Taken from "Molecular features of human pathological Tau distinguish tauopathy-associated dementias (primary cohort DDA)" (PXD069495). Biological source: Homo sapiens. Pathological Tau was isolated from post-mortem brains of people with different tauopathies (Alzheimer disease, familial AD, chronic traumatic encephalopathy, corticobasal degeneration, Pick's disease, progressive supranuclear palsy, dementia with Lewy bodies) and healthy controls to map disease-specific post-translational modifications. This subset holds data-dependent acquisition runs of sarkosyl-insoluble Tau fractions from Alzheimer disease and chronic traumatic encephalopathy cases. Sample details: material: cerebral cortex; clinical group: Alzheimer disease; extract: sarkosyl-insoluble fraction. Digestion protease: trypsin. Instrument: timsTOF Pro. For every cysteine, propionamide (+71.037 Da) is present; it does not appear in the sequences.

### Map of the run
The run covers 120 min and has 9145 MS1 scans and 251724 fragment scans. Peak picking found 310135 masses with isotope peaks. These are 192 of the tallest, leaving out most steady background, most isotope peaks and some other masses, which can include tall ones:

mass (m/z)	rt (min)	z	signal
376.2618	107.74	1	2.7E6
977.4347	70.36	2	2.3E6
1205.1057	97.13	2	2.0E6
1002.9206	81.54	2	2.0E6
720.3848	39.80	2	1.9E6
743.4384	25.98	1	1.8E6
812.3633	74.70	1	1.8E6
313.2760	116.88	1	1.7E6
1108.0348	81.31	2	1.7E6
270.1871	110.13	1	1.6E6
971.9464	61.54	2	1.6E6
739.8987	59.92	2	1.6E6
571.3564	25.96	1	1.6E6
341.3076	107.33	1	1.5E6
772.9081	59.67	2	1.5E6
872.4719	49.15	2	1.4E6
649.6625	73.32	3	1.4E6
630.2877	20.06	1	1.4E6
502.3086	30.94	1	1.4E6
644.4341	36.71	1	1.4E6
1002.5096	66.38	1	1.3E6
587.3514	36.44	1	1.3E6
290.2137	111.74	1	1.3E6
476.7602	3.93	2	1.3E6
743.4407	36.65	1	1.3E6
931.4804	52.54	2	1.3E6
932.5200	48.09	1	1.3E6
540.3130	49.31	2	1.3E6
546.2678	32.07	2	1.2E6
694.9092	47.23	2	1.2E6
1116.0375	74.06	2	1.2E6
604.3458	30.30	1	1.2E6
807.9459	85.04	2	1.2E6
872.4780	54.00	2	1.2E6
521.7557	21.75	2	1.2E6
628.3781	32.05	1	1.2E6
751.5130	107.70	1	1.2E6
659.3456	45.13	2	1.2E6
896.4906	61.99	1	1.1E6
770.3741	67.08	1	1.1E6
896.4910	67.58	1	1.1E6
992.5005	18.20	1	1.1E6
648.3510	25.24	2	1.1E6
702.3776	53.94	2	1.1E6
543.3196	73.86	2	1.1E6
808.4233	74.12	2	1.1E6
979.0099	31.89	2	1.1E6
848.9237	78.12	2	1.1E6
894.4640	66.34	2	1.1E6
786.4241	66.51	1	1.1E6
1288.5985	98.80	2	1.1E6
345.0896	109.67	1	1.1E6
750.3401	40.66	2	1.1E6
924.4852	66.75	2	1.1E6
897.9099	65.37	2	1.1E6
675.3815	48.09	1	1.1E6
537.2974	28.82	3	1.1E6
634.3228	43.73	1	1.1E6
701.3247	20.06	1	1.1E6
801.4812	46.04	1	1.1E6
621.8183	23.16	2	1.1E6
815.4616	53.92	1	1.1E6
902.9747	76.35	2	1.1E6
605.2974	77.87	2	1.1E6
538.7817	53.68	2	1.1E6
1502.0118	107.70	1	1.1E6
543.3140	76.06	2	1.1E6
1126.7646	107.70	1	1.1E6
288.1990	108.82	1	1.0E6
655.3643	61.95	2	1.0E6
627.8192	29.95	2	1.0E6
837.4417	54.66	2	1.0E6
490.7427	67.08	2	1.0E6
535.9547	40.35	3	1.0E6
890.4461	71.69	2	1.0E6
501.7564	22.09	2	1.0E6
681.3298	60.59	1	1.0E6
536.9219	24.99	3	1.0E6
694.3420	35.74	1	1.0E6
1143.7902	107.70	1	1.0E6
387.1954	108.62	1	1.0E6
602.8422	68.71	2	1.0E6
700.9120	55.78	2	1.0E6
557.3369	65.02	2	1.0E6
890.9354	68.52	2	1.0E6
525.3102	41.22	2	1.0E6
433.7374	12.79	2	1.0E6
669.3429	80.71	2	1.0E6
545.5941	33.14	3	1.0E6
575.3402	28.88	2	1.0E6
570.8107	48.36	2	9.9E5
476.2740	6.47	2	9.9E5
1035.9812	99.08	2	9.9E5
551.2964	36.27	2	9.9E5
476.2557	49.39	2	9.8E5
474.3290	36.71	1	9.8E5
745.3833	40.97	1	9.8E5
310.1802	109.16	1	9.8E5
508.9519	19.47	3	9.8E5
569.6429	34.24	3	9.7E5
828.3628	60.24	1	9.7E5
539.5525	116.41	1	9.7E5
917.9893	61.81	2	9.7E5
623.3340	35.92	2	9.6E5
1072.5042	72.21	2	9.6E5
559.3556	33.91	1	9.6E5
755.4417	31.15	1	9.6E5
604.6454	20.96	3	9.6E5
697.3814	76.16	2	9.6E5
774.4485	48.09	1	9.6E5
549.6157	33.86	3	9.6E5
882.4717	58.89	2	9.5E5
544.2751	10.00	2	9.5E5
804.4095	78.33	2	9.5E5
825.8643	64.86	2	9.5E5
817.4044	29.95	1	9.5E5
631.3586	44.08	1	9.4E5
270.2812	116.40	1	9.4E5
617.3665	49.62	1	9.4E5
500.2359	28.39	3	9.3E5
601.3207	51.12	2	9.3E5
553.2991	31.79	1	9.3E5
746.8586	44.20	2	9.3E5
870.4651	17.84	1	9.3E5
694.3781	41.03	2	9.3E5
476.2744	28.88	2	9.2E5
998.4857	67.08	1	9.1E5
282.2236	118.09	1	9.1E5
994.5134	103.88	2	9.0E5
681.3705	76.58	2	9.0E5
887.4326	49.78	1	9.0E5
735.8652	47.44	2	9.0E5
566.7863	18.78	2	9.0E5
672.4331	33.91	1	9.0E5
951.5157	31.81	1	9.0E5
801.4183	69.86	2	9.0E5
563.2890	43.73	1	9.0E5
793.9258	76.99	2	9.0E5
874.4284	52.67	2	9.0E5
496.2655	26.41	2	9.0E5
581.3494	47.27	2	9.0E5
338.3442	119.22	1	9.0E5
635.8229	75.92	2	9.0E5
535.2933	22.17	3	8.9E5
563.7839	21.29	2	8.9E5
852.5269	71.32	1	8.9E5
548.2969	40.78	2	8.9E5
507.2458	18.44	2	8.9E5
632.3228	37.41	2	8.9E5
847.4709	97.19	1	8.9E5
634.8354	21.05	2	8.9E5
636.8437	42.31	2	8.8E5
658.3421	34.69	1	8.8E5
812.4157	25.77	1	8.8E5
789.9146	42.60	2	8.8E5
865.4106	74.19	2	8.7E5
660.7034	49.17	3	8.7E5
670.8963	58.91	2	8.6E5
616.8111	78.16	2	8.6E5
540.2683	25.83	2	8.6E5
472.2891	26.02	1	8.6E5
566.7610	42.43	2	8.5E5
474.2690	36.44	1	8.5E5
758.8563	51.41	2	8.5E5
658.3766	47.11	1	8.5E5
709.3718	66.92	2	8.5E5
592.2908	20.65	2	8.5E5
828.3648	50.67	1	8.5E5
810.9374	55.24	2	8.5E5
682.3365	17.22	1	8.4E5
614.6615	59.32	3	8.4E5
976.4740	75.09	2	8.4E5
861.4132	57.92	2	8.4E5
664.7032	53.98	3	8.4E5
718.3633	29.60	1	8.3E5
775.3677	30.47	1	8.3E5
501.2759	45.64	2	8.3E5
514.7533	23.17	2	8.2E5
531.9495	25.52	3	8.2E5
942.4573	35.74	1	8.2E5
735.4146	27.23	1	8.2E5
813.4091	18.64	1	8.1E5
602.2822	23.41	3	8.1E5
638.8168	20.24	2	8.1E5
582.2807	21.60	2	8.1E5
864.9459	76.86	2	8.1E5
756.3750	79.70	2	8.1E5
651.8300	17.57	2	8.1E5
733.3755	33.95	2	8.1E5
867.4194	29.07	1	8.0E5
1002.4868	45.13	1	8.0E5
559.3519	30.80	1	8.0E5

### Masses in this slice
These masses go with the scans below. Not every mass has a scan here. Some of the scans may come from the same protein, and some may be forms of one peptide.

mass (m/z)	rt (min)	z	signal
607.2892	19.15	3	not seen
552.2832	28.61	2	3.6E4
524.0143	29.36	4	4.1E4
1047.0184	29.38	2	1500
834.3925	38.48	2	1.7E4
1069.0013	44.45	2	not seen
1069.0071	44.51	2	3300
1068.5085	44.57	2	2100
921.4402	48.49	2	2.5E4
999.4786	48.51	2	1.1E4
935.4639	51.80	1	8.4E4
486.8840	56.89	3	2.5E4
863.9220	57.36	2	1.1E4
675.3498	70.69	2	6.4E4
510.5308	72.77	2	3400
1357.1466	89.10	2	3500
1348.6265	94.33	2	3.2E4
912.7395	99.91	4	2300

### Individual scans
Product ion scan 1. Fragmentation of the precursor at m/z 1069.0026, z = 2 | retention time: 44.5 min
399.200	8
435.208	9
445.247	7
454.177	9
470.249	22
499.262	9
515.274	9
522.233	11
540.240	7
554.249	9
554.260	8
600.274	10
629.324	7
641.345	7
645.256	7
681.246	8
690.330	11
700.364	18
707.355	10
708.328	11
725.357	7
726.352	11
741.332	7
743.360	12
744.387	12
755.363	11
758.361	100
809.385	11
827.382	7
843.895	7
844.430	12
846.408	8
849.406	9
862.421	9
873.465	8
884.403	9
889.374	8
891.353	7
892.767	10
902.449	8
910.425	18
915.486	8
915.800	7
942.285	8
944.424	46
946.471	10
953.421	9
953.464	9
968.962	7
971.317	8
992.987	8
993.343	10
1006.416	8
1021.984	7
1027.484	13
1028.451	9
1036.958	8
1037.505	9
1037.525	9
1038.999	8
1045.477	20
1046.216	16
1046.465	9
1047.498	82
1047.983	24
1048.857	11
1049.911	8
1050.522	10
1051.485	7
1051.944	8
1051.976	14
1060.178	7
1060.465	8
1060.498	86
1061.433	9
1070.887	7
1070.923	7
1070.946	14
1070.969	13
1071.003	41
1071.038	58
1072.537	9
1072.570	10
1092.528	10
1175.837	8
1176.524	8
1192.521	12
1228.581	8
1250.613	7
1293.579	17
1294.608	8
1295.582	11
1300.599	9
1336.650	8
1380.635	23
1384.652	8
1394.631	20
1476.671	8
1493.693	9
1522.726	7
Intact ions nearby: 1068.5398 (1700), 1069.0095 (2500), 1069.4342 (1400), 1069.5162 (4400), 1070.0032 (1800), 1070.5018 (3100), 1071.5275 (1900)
Match: GPSR(cit)ASSVTTFTGEPNTCPR
Certainty: more likely than not
Source protein: Cysteine-rich protein 2 (CRIP2, P52943), if the peptide is right
Interpreted peaks: 758.361: y6, 1060.498: parent-NH3 2+, 944.424: y8, 1394.631: y12, 1045.477: y9, 1293.579: y11, 844.430: b9, 743.360: b8, 1192.521: y10, 690.330: b14 2+, 726.352: b8-NH3, 1092.528: b11, 1028.451: y9-NH3, 1493.693: y13, 399.200: b4, 1476.671: b15, 846.408: b17 2+, 741.332: y6-NH3, 540.240: b6-NH3, 725.357: b8-H2O, 1250.613: b13, 827.382: b9-NH3

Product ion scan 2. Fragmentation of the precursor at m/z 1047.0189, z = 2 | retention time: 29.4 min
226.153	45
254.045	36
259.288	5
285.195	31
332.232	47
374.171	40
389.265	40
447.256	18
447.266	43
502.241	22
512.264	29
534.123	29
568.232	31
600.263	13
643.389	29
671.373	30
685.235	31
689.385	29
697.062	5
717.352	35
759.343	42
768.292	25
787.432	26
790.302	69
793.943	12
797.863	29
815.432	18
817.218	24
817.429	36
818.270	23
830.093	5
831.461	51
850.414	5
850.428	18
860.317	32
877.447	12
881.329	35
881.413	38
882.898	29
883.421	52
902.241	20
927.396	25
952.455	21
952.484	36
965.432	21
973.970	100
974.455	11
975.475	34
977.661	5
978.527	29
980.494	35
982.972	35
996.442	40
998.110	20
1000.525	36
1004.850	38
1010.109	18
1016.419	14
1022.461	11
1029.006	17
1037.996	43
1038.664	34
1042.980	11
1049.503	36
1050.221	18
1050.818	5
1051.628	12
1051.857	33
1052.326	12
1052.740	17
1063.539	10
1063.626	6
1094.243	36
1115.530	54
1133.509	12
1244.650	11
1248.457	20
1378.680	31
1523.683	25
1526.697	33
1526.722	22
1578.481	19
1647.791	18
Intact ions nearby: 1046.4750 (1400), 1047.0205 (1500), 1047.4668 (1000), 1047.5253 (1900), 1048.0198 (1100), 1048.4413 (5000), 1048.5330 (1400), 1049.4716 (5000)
Match: RGQTCVVHYTGMLEDGKK
Certainty: highly likely
Source protein: Peptidyl-prolyl cis-trans isomerase FKBP1A (FKBP1A, P62942)
Interpreted peaks: 973.970: b17 2+, 1115.530: b9, 332.232: y3, 881.413: b15 2+, 952.484: b8, 671.373: y6-H2O, 689.385: y6, 787.432: a7, 815.432: b7, 447.256: y4, 600.263: b5-NH3, 877.447: y8

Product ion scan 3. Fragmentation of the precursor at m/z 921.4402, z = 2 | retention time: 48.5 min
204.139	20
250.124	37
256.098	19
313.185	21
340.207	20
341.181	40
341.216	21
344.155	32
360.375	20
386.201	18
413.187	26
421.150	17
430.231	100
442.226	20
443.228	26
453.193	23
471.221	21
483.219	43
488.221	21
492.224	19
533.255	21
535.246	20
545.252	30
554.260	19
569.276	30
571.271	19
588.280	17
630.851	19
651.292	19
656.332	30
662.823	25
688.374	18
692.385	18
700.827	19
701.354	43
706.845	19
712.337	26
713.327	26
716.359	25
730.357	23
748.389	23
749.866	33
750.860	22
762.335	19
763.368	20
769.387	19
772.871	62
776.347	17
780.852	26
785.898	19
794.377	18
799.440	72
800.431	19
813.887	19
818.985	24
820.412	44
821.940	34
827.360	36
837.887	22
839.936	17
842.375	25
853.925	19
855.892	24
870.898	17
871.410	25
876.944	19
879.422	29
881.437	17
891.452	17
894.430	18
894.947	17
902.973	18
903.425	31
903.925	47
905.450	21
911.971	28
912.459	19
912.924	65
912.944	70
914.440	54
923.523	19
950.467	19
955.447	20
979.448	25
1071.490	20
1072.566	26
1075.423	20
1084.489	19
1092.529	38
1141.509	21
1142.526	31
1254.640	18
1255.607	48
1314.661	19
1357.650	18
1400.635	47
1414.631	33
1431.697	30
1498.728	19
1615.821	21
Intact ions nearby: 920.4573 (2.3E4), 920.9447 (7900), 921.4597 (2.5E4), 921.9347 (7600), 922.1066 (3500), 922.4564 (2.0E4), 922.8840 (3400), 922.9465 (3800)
Match: NTGAVGSYIYDRDPEGK
Certainty: almost certain
Source protein: Cysteine-rich protein 2 (CRIP2, P52943)
Interpreted peaks: 430.231: y4, 912.924: parent-NH3 2+, 1255.607: y10, 483.219: b6-NH3, 701.354: y6, 1092.529: y9, 749.866: y13 2+, 344.155: b4, 545.252: y5, 569.276: b7-H2O, 443.228: b5, 979.448: y8, 662.823: y11-H2O 2+, 855.892: y16-NH3 2+, 1141.509: b11, 813.887: y15 2+, 1498.728: y13

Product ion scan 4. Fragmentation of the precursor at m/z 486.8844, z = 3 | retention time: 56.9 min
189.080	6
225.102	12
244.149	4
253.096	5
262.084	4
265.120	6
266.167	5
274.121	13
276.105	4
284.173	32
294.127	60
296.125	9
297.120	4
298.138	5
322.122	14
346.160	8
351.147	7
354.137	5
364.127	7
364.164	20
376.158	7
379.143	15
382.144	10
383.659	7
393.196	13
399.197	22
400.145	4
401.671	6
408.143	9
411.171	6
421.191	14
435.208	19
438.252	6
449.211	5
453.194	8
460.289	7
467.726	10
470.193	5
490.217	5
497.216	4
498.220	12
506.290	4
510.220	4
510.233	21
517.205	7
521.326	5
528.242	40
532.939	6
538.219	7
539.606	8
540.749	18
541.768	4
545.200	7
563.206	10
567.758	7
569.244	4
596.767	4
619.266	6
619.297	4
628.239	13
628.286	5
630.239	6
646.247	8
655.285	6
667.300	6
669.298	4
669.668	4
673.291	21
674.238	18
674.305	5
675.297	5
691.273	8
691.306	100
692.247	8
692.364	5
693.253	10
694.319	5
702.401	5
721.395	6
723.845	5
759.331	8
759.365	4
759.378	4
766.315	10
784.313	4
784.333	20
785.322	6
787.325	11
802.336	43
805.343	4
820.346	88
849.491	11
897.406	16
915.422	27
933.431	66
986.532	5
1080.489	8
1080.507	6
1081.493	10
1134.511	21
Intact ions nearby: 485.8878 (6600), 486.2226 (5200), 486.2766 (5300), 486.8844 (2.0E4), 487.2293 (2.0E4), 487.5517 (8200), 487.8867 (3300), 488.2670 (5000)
Match: GFCFLEYEDHK
Certainty: almost certain
Source protein: Heterogeneous nuclear ribonucleoprotein R (HNRNPR, O43390) (or a close relative)
Interpreted peaks: 691.306: y5, 820.346: y6, 933.431: y7, 294.127: int. FC-CO, 802.336: y6-H2O, 528.242: y4, 284.173: y2, 915.422: y7-H2O, 399.197: y3, 673.291: y5-H2O, 510.233: y4-H2O, 435.208: int. CFL, 540.749: y8 2+, 379.143: b3, 322.122: int. FC, 408.143: int. YED, 346.160: y5 2+, 545.200: int. YEDH, 351.147: a3, 619.266: y9-NH3 2+, 401.671: y6-H2O 2+, 1080.507: y8

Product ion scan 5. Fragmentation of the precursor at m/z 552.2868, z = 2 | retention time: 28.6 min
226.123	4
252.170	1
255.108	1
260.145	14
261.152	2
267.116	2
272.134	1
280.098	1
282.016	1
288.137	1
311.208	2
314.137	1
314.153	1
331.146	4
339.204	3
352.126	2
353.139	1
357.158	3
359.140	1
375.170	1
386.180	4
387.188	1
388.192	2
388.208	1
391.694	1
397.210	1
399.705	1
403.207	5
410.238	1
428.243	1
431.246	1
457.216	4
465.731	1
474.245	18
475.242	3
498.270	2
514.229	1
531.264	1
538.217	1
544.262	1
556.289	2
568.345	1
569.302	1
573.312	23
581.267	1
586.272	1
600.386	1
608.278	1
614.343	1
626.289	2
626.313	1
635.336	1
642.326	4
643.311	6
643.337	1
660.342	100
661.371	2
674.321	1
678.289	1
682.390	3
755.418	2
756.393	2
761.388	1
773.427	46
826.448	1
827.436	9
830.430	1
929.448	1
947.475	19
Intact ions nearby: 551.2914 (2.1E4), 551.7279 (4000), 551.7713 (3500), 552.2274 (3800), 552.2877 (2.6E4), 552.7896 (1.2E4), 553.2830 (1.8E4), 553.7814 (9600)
Match: GVCISVANNR
Certainty: almost certain
Source protein: Heterogeneous nuclear ribonucleoprotein R (HNRNPR, O43390) (or a close relative)
Interpreted peaks: 660.342: y6, 773.427: y7, 573.312: y5, 947.475: y8, 474.245: y4, 260.145: int. CI-CO, 643.311: y6-NH3, 403.207: y3, 331.146: b3, 386.180: y3-NH3, 457.216: y4-NH3, 642.326: y6-H2O, 357.158: int. CIS-H2O, 556.289: y5-NH3, 755.418: y7-H2O, 756.393: y7-NH3, 465.731: y8-NH3 2+, 929.448: b9, 288.137: int. CI, 531.264: b5, 272.134: y2-NH3, 375.170: int. CIS

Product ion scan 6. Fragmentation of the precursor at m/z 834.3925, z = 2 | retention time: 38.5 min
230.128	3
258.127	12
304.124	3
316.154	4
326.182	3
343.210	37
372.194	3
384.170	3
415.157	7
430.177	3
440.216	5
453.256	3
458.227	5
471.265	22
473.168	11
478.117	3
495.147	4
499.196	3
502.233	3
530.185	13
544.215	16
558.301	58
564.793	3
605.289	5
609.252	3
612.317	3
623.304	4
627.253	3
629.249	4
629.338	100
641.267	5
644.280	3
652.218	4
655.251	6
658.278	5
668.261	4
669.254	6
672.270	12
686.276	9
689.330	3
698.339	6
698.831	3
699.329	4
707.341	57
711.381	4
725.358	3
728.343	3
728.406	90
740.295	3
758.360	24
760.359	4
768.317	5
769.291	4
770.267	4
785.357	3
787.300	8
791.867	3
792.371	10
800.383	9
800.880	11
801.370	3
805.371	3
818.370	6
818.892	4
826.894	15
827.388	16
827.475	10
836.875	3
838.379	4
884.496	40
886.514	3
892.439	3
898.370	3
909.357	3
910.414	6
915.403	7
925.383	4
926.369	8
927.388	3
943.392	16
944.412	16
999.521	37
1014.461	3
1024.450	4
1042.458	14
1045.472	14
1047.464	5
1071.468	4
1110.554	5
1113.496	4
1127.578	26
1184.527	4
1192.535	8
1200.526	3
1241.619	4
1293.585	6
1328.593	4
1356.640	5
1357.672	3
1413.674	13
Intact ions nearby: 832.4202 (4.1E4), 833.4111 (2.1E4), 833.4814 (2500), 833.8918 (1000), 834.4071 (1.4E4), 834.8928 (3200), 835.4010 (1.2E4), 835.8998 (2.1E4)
Match: SSVTTFTGEPNTCPR
Certainty: more likely than not
Source protein: Cysteine-rich protein 2 (CRIP2, P52943), if the peptide is right
Interpreted peaks: 758.360: y6, 944.412: y8, 1045.472: y9, 1192.535: y10, 1293.585: y11, 910.414: b9, 458.227: b5-H2O, 605.289: b6-H2O, 623.304: b6, 927.388: y8-NH3, 644.280: y5-NH3

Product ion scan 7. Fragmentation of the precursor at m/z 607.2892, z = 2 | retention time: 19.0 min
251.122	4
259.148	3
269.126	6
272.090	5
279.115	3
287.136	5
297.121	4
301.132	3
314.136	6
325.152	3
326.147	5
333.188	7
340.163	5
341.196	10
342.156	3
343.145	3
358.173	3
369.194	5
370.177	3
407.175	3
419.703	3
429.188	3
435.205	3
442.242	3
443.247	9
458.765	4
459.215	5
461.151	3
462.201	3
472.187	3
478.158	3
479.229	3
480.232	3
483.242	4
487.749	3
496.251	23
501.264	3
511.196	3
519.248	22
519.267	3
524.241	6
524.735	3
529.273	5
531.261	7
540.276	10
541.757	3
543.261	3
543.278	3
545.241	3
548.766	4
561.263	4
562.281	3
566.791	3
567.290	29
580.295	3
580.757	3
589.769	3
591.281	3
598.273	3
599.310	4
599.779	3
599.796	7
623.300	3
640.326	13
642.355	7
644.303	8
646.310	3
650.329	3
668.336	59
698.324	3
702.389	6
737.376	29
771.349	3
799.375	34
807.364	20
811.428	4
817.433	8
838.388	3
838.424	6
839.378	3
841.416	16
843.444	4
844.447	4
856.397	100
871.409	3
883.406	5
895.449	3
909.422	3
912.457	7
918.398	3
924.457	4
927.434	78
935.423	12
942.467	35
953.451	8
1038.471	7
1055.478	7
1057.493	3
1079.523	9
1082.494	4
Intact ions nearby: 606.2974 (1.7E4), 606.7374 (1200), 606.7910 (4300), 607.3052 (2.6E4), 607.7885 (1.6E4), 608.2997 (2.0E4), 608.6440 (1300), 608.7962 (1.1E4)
Match: ASQAGMTAYGTR
Certainty: almost certain
Source protein: Calponin-3 (CNN3, Q15417)
Interpreted peaks: 856.397: y8, 927.434: y9, 668.336: y6, 799.375: y7, 567.290: y5, 496.251: y4, 519.248: y10-H2O 2+, 1038.471: y10-NH3, 333.188: y3, 269.126: b3-H2O, 287.136: b3, 340.163: b4-H2O, 909.422: y9-H2O, 839.378: y8-NH3, 358.173: b4, 650.329: y6-H2O, 598.273: parent-H2O 2+, 838.388: y8-H2O, 479.229: y4-NH3

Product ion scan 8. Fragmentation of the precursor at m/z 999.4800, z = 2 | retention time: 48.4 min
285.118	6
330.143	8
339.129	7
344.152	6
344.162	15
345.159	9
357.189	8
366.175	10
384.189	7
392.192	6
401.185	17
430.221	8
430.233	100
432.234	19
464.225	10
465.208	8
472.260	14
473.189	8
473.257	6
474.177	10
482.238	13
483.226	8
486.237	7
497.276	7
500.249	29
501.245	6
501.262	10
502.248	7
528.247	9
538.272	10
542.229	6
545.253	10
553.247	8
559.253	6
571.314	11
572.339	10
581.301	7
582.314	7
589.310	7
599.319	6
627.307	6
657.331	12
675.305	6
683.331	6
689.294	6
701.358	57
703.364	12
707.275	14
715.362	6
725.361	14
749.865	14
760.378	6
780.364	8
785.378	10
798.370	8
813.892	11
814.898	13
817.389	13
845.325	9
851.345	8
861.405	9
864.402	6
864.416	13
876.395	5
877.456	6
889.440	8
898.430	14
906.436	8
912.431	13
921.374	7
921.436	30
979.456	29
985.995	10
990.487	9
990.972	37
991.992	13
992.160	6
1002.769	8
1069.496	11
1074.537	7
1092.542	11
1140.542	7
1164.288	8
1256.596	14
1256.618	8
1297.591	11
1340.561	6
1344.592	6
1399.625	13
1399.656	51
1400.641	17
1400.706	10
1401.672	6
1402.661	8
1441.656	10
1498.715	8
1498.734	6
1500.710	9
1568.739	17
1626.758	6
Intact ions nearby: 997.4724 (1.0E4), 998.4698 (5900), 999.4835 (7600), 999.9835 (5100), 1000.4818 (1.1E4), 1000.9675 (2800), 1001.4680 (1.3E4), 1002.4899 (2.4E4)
Against scan 3, this peptide measures about 156.08 Da heavier. Recurring here: that scan's y4, y5, y6, y8, y9, y13, y13 2+ and y15 2+. Shifted by that mass: scan 3's b5 to 599.319 (b7 here), b11 to 1297.591 (b13 here).
Match: GVNTGAVGSYIYDRDPEGK
Certainty: almost certain
Source protein: Cysteine-rich protein 2 (CRIP2, P52943)
Interpreted peaks: 430.233: y4, 701.358: y6, 1399.656: y12, 990.972: parent-NH3 2+, 921.436: y17 2+, 500.249: b6, 979.456: y8, 1568.739: b15, 725.361: b9-H2O, 749.865: y13 2+, 864.416: y16 2+, 912.431: y17-H2O 2+, 482.238: b6-H2O, 1297.591: b13, 813.892: y15 2+, 1092.542: y9, 785.378: y14 2+, 545.253: y5, 990.487: parent-H2O 2+, 1498.715: y13, 483.226: b6-NH3, 906.436: b10, 798.370: y7-H2O, 1074.537: y9-H2O, 581.301: b7-H2O, 599.319: b7, 1626.758: y15

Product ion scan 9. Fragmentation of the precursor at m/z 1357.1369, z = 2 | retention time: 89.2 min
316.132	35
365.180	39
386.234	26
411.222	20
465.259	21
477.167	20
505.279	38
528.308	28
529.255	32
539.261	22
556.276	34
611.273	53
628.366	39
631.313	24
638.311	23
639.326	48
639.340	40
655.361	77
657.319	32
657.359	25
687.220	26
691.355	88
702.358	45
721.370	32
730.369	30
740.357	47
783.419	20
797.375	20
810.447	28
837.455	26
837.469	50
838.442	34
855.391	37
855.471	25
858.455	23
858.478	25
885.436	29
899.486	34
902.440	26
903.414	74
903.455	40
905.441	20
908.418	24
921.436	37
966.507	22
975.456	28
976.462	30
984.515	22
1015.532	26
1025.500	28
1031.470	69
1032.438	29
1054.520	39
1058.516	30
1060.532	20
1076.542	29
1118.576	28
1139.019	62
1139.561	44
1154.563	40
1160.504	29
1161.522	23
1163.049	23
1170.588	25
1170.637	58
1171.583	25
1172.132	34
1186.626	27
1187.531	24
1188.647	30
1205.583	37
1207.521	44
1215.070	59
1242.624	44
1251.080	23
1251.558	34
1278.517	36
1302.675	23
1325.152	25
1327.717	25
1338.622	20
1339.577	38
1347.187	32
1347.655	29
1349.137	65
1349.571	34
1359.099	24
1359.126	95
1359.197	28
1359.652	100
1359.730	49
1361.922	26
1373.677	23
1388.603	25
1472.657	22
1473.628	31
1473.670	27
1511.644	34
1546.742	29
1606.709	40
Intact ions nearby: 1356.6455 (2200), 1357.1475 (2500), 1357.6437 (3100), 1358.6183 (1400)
Match: no peptide assigned

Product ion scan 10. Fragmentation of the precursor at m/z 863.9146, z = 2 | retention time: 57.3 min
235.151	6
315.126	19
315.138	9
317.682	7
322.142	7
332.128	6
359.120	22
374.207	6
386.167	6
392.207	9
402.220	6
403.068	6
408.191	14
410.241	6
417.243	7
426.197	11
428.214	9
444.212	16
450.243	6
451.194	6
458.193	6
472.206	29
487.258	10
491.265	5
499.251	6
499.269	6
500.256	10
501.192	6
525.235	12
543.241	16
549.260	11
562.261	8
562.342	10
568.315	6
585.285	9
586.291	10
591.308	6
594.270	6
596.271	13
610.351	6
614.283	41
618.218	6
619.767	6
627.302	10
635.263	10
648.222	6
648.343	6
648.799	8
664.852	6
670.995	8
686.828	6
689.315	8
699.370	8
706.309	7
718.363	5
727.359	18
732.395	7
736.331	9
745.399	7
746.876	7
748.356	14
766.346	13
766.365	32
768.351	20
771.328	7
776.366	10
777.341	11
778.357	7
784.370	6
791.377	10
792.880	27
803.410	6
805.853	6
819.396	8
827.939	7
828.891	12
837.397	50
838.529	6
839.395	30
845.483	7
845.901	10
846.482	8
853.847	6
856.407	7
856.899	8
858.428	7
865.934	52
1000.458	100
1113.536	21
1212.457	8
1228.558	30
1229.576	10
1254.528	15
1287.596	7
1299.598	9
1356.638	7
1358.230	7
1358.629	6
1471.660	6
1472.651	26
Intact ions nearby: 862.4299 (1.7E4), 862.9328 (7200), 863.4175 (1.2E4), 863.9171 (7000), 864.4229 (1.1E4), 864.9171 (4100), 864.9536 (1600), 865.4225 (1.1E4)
Match: AALN(deam)GADIYAGCCTLK
Certainty: almost certain
Source protein: Heterogeneous nuclear ribonucleoprotein L-like (HNRNPLL, Q8WVV9)
Interpreted peaks: 1000.458: y8, 837.397: y7, 614.283: b7, 766.365: y6, 1228.558: y10, 792.880: y14 2+, 359.120: int. N(deam)GAD, 1113.536: y9, 727.359: b8, 748.356: y6-H2O, 596.271: b7-H2O, 428.214: b5, 736.331: y13 2+, 1299.598: y11, 699.370: a8, 819.396: y7-H2O, 1356.638: y12, 499.251: b6, 784.370: y14-NH3 2+, 1471.660: y13

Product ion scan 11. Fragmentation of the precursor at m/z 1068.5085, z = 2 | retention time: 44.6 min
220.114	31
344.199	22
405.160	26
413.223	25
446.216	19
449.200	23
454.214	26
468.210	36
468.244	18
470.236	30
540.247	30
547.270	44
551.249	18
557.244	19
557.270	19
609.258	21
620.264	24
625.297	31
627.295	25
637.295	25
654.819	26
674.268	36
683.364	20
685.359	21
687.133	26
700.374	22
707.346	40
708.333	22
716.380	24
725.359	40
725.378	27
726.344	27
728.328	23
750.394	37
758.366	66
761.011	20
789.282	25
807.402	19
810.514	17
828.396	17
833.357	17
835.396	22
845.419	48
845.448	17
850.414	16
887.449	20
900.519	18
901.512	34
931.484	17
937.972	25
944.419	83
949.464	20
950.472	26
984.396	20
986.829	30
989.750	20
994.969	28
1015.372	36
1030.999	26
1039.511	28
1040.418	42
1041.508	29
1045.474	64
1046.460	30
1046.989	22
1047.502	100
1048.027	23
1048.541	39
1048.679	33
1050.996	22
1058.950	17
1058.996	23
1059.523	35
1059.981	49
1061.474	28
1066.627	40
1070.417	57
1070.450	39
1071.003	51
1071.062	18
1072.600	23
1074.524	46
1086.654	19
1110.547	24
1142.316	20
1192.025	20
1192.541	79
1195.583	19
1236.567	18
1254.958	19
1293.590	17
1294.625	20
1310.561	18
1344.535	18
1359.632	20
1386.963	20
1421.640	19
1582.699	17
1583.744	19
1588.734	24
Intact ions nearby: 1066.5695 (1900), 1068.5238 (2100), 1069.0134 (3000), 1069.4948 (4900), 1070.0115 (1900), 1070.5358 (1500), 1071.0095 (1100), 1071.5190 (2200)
Match: GPSRASSVTTFTGEPNTCPR
Certainty: highly likely
Source protein: Cysteine-rich protein 2 (CRIP2, P52943)
Interpreted peaks: 944.419: y8, 1192.541: y10, 758.366: y6, 1045.474: y9, 1059.981: parent-NH3 2+, 1074.524: b11-NH3, 547.270: y4, 725.359: b8-NH3, 1059.523: parent-H2O 2+, 625.297: b7-H2O, 1030.999: y19-H2O 2+, 446.216: y3, 1293.590: y11

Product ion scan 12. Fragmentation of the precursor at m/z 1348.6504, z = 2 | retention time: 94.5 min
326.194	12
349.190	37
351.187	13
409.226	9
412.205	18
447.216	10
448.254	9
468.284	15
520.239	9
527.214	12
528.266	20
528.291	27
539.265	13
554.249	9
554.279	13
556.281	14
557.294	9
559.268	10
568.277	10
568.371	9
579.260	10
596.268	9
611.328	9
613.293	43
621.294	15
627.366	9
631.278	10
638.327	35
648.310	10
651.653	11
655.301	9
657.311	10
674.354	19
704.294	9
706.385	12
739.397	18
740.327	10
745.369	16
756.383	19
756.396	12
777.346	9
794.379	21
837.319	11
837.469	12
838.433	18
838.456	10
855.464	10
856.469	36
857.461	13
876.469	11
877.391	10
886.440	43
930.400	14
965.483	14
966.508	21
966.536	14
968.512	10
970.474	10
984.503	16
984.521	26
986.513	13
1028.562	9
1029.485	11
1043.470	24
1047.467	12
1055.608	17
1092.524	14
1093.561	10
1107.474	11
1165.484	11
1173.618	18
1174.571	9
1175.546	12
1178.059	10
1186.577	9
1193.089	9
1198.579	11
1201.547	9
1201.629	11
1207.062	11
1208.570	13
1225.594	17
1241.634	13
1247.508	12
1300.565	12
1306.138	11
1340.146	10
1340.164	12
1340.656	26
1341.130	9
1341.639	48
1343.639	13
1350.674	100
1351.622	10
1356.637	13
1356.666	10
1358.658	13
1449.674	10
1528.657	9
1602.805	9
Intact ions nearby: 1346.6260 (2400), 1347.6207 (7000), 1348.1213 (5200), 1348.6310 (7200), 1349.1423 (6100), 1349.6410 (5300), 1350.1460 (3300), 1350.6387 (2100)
Match: VWGNVVTVEWADPVEEPDPEVMAK
Certainty: highly likely
Source protein: Heterogeneous nuclear ribonucleoprotein R (HNRNPR, O43390)
Interpreted peaks: 886.440: y8, 349.190: y3, 638.327: b6-NH3, 528.291: a5, 1340.656: y12, 984.521: b9, 966.508: b9-H2O, 674.354: y6, 1225.594: y11-H2O, 556.281: b5, 1241.634: b11, 539.265: b5-NH3, 756.396: b7, 837.469: b8-H2O, 838.456: b8-NH3, 1356.666: b12, 855.464: b8, 1340.146: parent-NH3 2+, 448.254: y4

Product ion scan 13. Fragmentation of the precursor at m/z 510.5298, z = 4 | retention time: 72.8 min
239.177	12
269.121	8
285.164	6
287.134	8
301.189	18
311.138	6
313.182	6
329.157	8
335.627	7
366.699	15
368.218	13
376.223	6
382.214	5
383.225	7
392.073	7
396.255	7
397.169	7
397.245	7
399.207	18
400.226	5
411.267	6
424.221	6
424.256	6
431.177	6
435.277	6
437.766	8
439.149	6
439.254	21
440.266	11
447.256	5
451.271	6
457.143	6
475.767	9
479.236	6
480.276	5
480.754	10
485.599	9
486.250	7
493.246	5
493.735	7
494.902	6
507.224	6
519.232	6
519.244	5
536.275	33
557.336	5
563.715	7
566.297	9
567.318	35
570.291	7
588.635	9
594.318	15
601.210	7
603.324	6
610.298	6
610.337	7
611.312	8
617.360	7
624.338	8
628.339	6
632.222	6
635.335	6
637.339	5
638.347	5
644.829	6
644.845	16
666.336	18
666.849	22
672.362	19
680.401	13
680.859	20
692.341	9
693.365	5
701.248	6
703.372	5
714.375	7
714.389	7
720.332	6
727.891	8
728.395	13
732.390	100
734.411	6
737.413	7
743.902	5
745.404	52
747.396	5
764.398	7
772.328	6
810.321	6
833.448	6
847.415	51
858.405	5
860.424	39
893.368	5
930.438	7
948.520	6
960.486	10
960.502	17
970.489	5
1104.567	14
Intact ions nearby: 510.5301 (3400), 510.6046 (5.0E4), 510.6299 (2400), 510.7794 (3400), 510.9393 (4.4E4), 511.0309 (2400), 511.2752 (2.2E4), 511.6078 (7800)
Match: none found

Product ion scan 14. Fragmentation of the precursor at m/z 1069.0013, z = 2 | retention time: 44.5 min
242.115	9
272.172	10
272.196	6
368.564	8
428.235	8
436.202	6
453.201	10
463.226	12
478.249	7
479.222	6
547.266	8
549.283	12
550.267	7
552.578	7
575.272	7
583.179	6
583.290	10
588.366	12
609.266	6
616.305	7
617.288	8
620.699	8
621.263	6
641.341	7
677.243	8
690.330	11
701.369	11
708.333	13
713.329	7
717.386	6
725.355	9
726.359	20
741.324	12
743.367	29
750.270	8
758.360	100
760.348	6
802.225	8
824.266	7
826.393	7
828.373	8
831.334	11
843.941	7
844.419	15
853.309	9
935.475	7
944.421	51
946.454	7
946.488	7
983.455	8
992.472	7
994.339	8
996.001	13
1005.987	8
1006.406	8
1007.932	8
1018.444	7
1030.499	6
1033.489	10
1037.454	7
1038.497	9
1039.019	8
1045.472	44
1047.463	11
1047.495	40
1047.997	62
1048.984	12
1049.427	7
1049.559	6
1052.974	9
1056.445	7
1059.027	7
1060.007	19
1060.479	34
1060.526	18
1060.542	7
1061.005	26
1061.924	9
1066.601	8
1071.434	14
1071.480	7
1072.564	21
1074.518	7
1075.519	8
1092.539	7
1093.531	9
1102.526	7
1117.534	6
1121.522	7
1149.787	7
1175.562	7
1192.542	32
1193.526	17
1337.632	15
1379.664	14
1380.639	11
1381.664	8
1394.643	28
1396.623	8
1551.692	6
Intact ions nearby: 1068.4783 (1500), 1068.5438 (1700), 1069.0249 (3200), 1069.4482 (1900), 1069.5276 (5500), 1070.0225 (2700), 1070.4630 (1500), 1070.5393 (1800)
Match: no confident match

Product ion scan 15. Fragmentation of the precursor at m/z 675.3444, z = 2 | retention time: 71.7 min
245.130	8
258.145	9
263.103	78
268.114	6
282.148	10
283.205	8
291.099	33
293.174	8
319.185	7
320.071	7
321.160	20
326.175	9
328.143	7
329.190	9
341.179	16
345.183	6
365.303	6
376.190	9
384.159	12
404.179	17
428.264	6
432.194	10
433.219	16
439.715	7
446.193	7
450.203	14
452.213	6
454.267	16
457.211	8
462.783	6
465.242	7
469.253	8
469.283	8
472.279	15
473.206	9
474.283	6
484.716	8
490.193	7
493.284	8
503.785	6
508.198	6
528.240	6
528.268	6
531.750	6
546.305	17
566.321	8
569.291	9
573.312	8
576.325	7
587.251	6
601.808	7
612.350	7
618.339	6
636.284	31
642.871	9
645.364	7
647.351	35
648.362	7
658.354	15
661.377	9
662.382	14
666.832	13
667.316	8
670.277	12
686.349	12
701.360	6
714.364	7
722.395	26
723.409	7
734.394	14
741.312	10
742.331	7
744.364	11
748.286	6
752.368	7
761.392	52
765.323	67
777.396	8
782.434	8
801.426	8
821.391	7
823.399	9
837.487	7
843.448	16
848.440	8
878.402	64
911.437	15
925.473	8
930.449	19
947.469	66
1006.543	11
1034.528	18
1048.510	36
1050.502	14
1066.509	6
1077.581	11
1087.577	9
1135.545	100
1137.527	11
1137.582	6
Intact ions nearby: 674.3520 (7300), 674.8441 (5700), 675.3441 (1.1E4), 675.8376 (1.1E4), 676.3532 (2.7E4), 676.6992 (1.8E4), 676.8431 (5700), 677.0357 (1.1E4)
Match: TLSGLLEWECK
Certainty: almost certain
Source protein: Heterogeneous nuclear ribonucleoprotein L-like (HNRNPLL, Q8WVV9)
Interpreted peaks: 1135.545: y9, 765.323: y5, 878.402: y6, 1048.510: y8, 636.284: y4, 321.160: y2, 454.267: b5-H2O, 341.179: b4-H2O, 472.279: b5, 450.203: y3, 666.832: parent-NH3 2+, 432.194: y3-H2O, 258.145: int. LSG, 439.715: y6 2+, 748.286: y5-NH3

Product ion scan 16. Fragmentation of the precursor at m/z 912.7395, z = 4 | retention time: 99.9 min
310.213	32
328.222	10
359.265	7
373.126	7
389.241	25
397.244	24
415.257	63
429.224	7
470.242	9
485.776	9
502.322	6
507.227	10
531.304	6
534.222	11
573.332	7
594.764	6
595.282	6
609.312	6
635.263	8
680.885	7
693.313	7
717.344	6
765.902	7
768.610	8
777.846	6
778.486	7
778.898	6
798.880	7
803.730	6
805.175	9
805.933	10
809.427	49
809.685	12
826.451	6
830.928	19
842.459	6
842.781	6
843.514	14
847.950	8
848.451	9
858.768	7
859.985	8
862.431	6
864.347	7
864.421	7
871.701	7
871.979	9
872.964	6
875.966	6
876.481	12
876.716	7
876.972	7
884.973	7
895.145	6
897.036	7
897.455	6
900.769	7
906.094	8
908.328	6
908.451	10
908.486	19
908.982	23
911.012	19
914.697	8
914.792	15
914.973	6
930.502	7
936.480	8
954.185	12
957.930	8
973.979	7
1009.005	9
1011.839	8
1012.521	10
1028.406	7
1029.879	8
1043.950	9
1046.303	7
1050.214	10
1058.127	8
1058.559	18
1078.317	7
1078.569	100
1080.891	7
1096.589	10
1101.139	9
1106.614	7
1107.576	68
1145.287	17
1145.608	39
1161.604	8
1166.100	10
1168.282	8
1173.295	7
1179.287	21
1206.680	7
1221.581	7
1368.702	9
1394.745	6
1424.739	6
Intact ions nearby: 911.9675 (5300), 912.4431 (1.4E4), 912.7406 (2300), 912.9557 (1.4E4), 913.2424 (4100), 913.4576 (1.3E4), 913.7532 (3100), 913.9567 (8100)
Match: LTISPDYAYGATGHPGIIPPHATLVFDVELLKLE
Certainty: highly likely
Source protein: Peptidyl-prolyl cis-trans isomerase FKBP1A (FKBP1A, P62942) (or a close relative)
Interpreted peaks: 1078.569: y30 3+, 1107.576: y31 3+, 415.257: b4, 310.213: b3-H2O, 389.241: y3, 397.244: b4-H2O, 908.486: parent-NH3 4+, 911.012: y16 2+, 1145.287: y32 3+, 843.514: y7, 328.222: b3, 1166.100: b23 2+, 848.451: b25 3+, 1101.139: y20 2+, 1011.839: b29 3+, 609.312: b6-H2O, 897.455: b26 3+, 502.322: y4

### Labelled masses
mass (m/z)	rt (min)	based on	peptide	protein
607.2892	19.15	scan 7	ASQAGMTAYGTR	CNN3
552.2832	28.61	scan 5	GVCISVANNR	HNRNPR (or a close relative)
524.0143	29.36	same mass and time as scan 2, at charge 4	RGQTCVVHYTGMLEDGKK	FKBP1A
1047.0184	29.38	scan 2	RGQTCVVHYTGMLEDGKK	FKBP1A
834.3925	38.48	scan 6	SSVTTFTGEPNTCPR (uncertain)	CRIP2, if the peptide is right
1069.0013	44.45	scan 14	no label	-
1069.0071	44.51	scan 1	GPSR(cit)ASSVTTFTGEPNTCPR (uncertain)	CRIP2, if the peptide is right
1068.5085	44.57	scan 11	GPSRASSVTTFTGEPNTCPR	CRIP2
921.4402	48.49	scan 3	NTGAVGSYIYDRDPEGK	CRIP2
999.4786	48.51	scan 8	GVNTGAVGSYIYDRDPEGK	CRIP2
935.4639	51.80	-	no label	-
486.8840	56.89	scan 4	GFCFLEYEDHK	HNRNPR (or a close relative)
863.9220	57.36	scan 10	AALN(deam)GADIYAGCCTLK	HNRNPLL
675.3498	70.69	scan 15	TLSGLLEWECK	HNRNPLL
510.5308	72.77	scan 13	no label	-
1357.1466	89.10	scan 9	no label	-
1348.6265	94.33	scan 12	VWGNVVTVEWADPVEEPDPEVMAK	HNRNPR
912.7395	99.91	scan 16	LTISPDYAYGATGHPGIIPPHATLVFDVELLKLE	FKBP1A (or a close relative)

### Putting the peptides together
- Scans 2 and 16: 2 peptides of Peptidyl-prolyl cis-trans isomerase FKBP1A (FKBP1A, P62942). These scans cover residues 19-36 and 75-108 of its 108 residues. 1 of the peptides could also come from a close relative.
- Scans 3, 8 and 11: 3 peptides of Cysteine-rich protein 2 (CRIP2, P52943). These scans cover residues 109-128 and 187-205 of its 208 residues. Scans 1 and 6 may belong here too.
- Scans 4, 5 and 12: 3 peptides of Heterogeneous nuclear ribonucleoprotein R (HNRNPR, O43390). These scans cover residues 238-247, 290-300 and 316-339 of its 633 residues. 2 of the peptides could also come from a close relative.
- Scans 10 and 15: 2 peptides of Heterogeneous nuclear ribonucleoprotein L-like (HNRNPLL, Q8WVV9). These scans cover residues 223-238 and 496-506 of its 542 residues.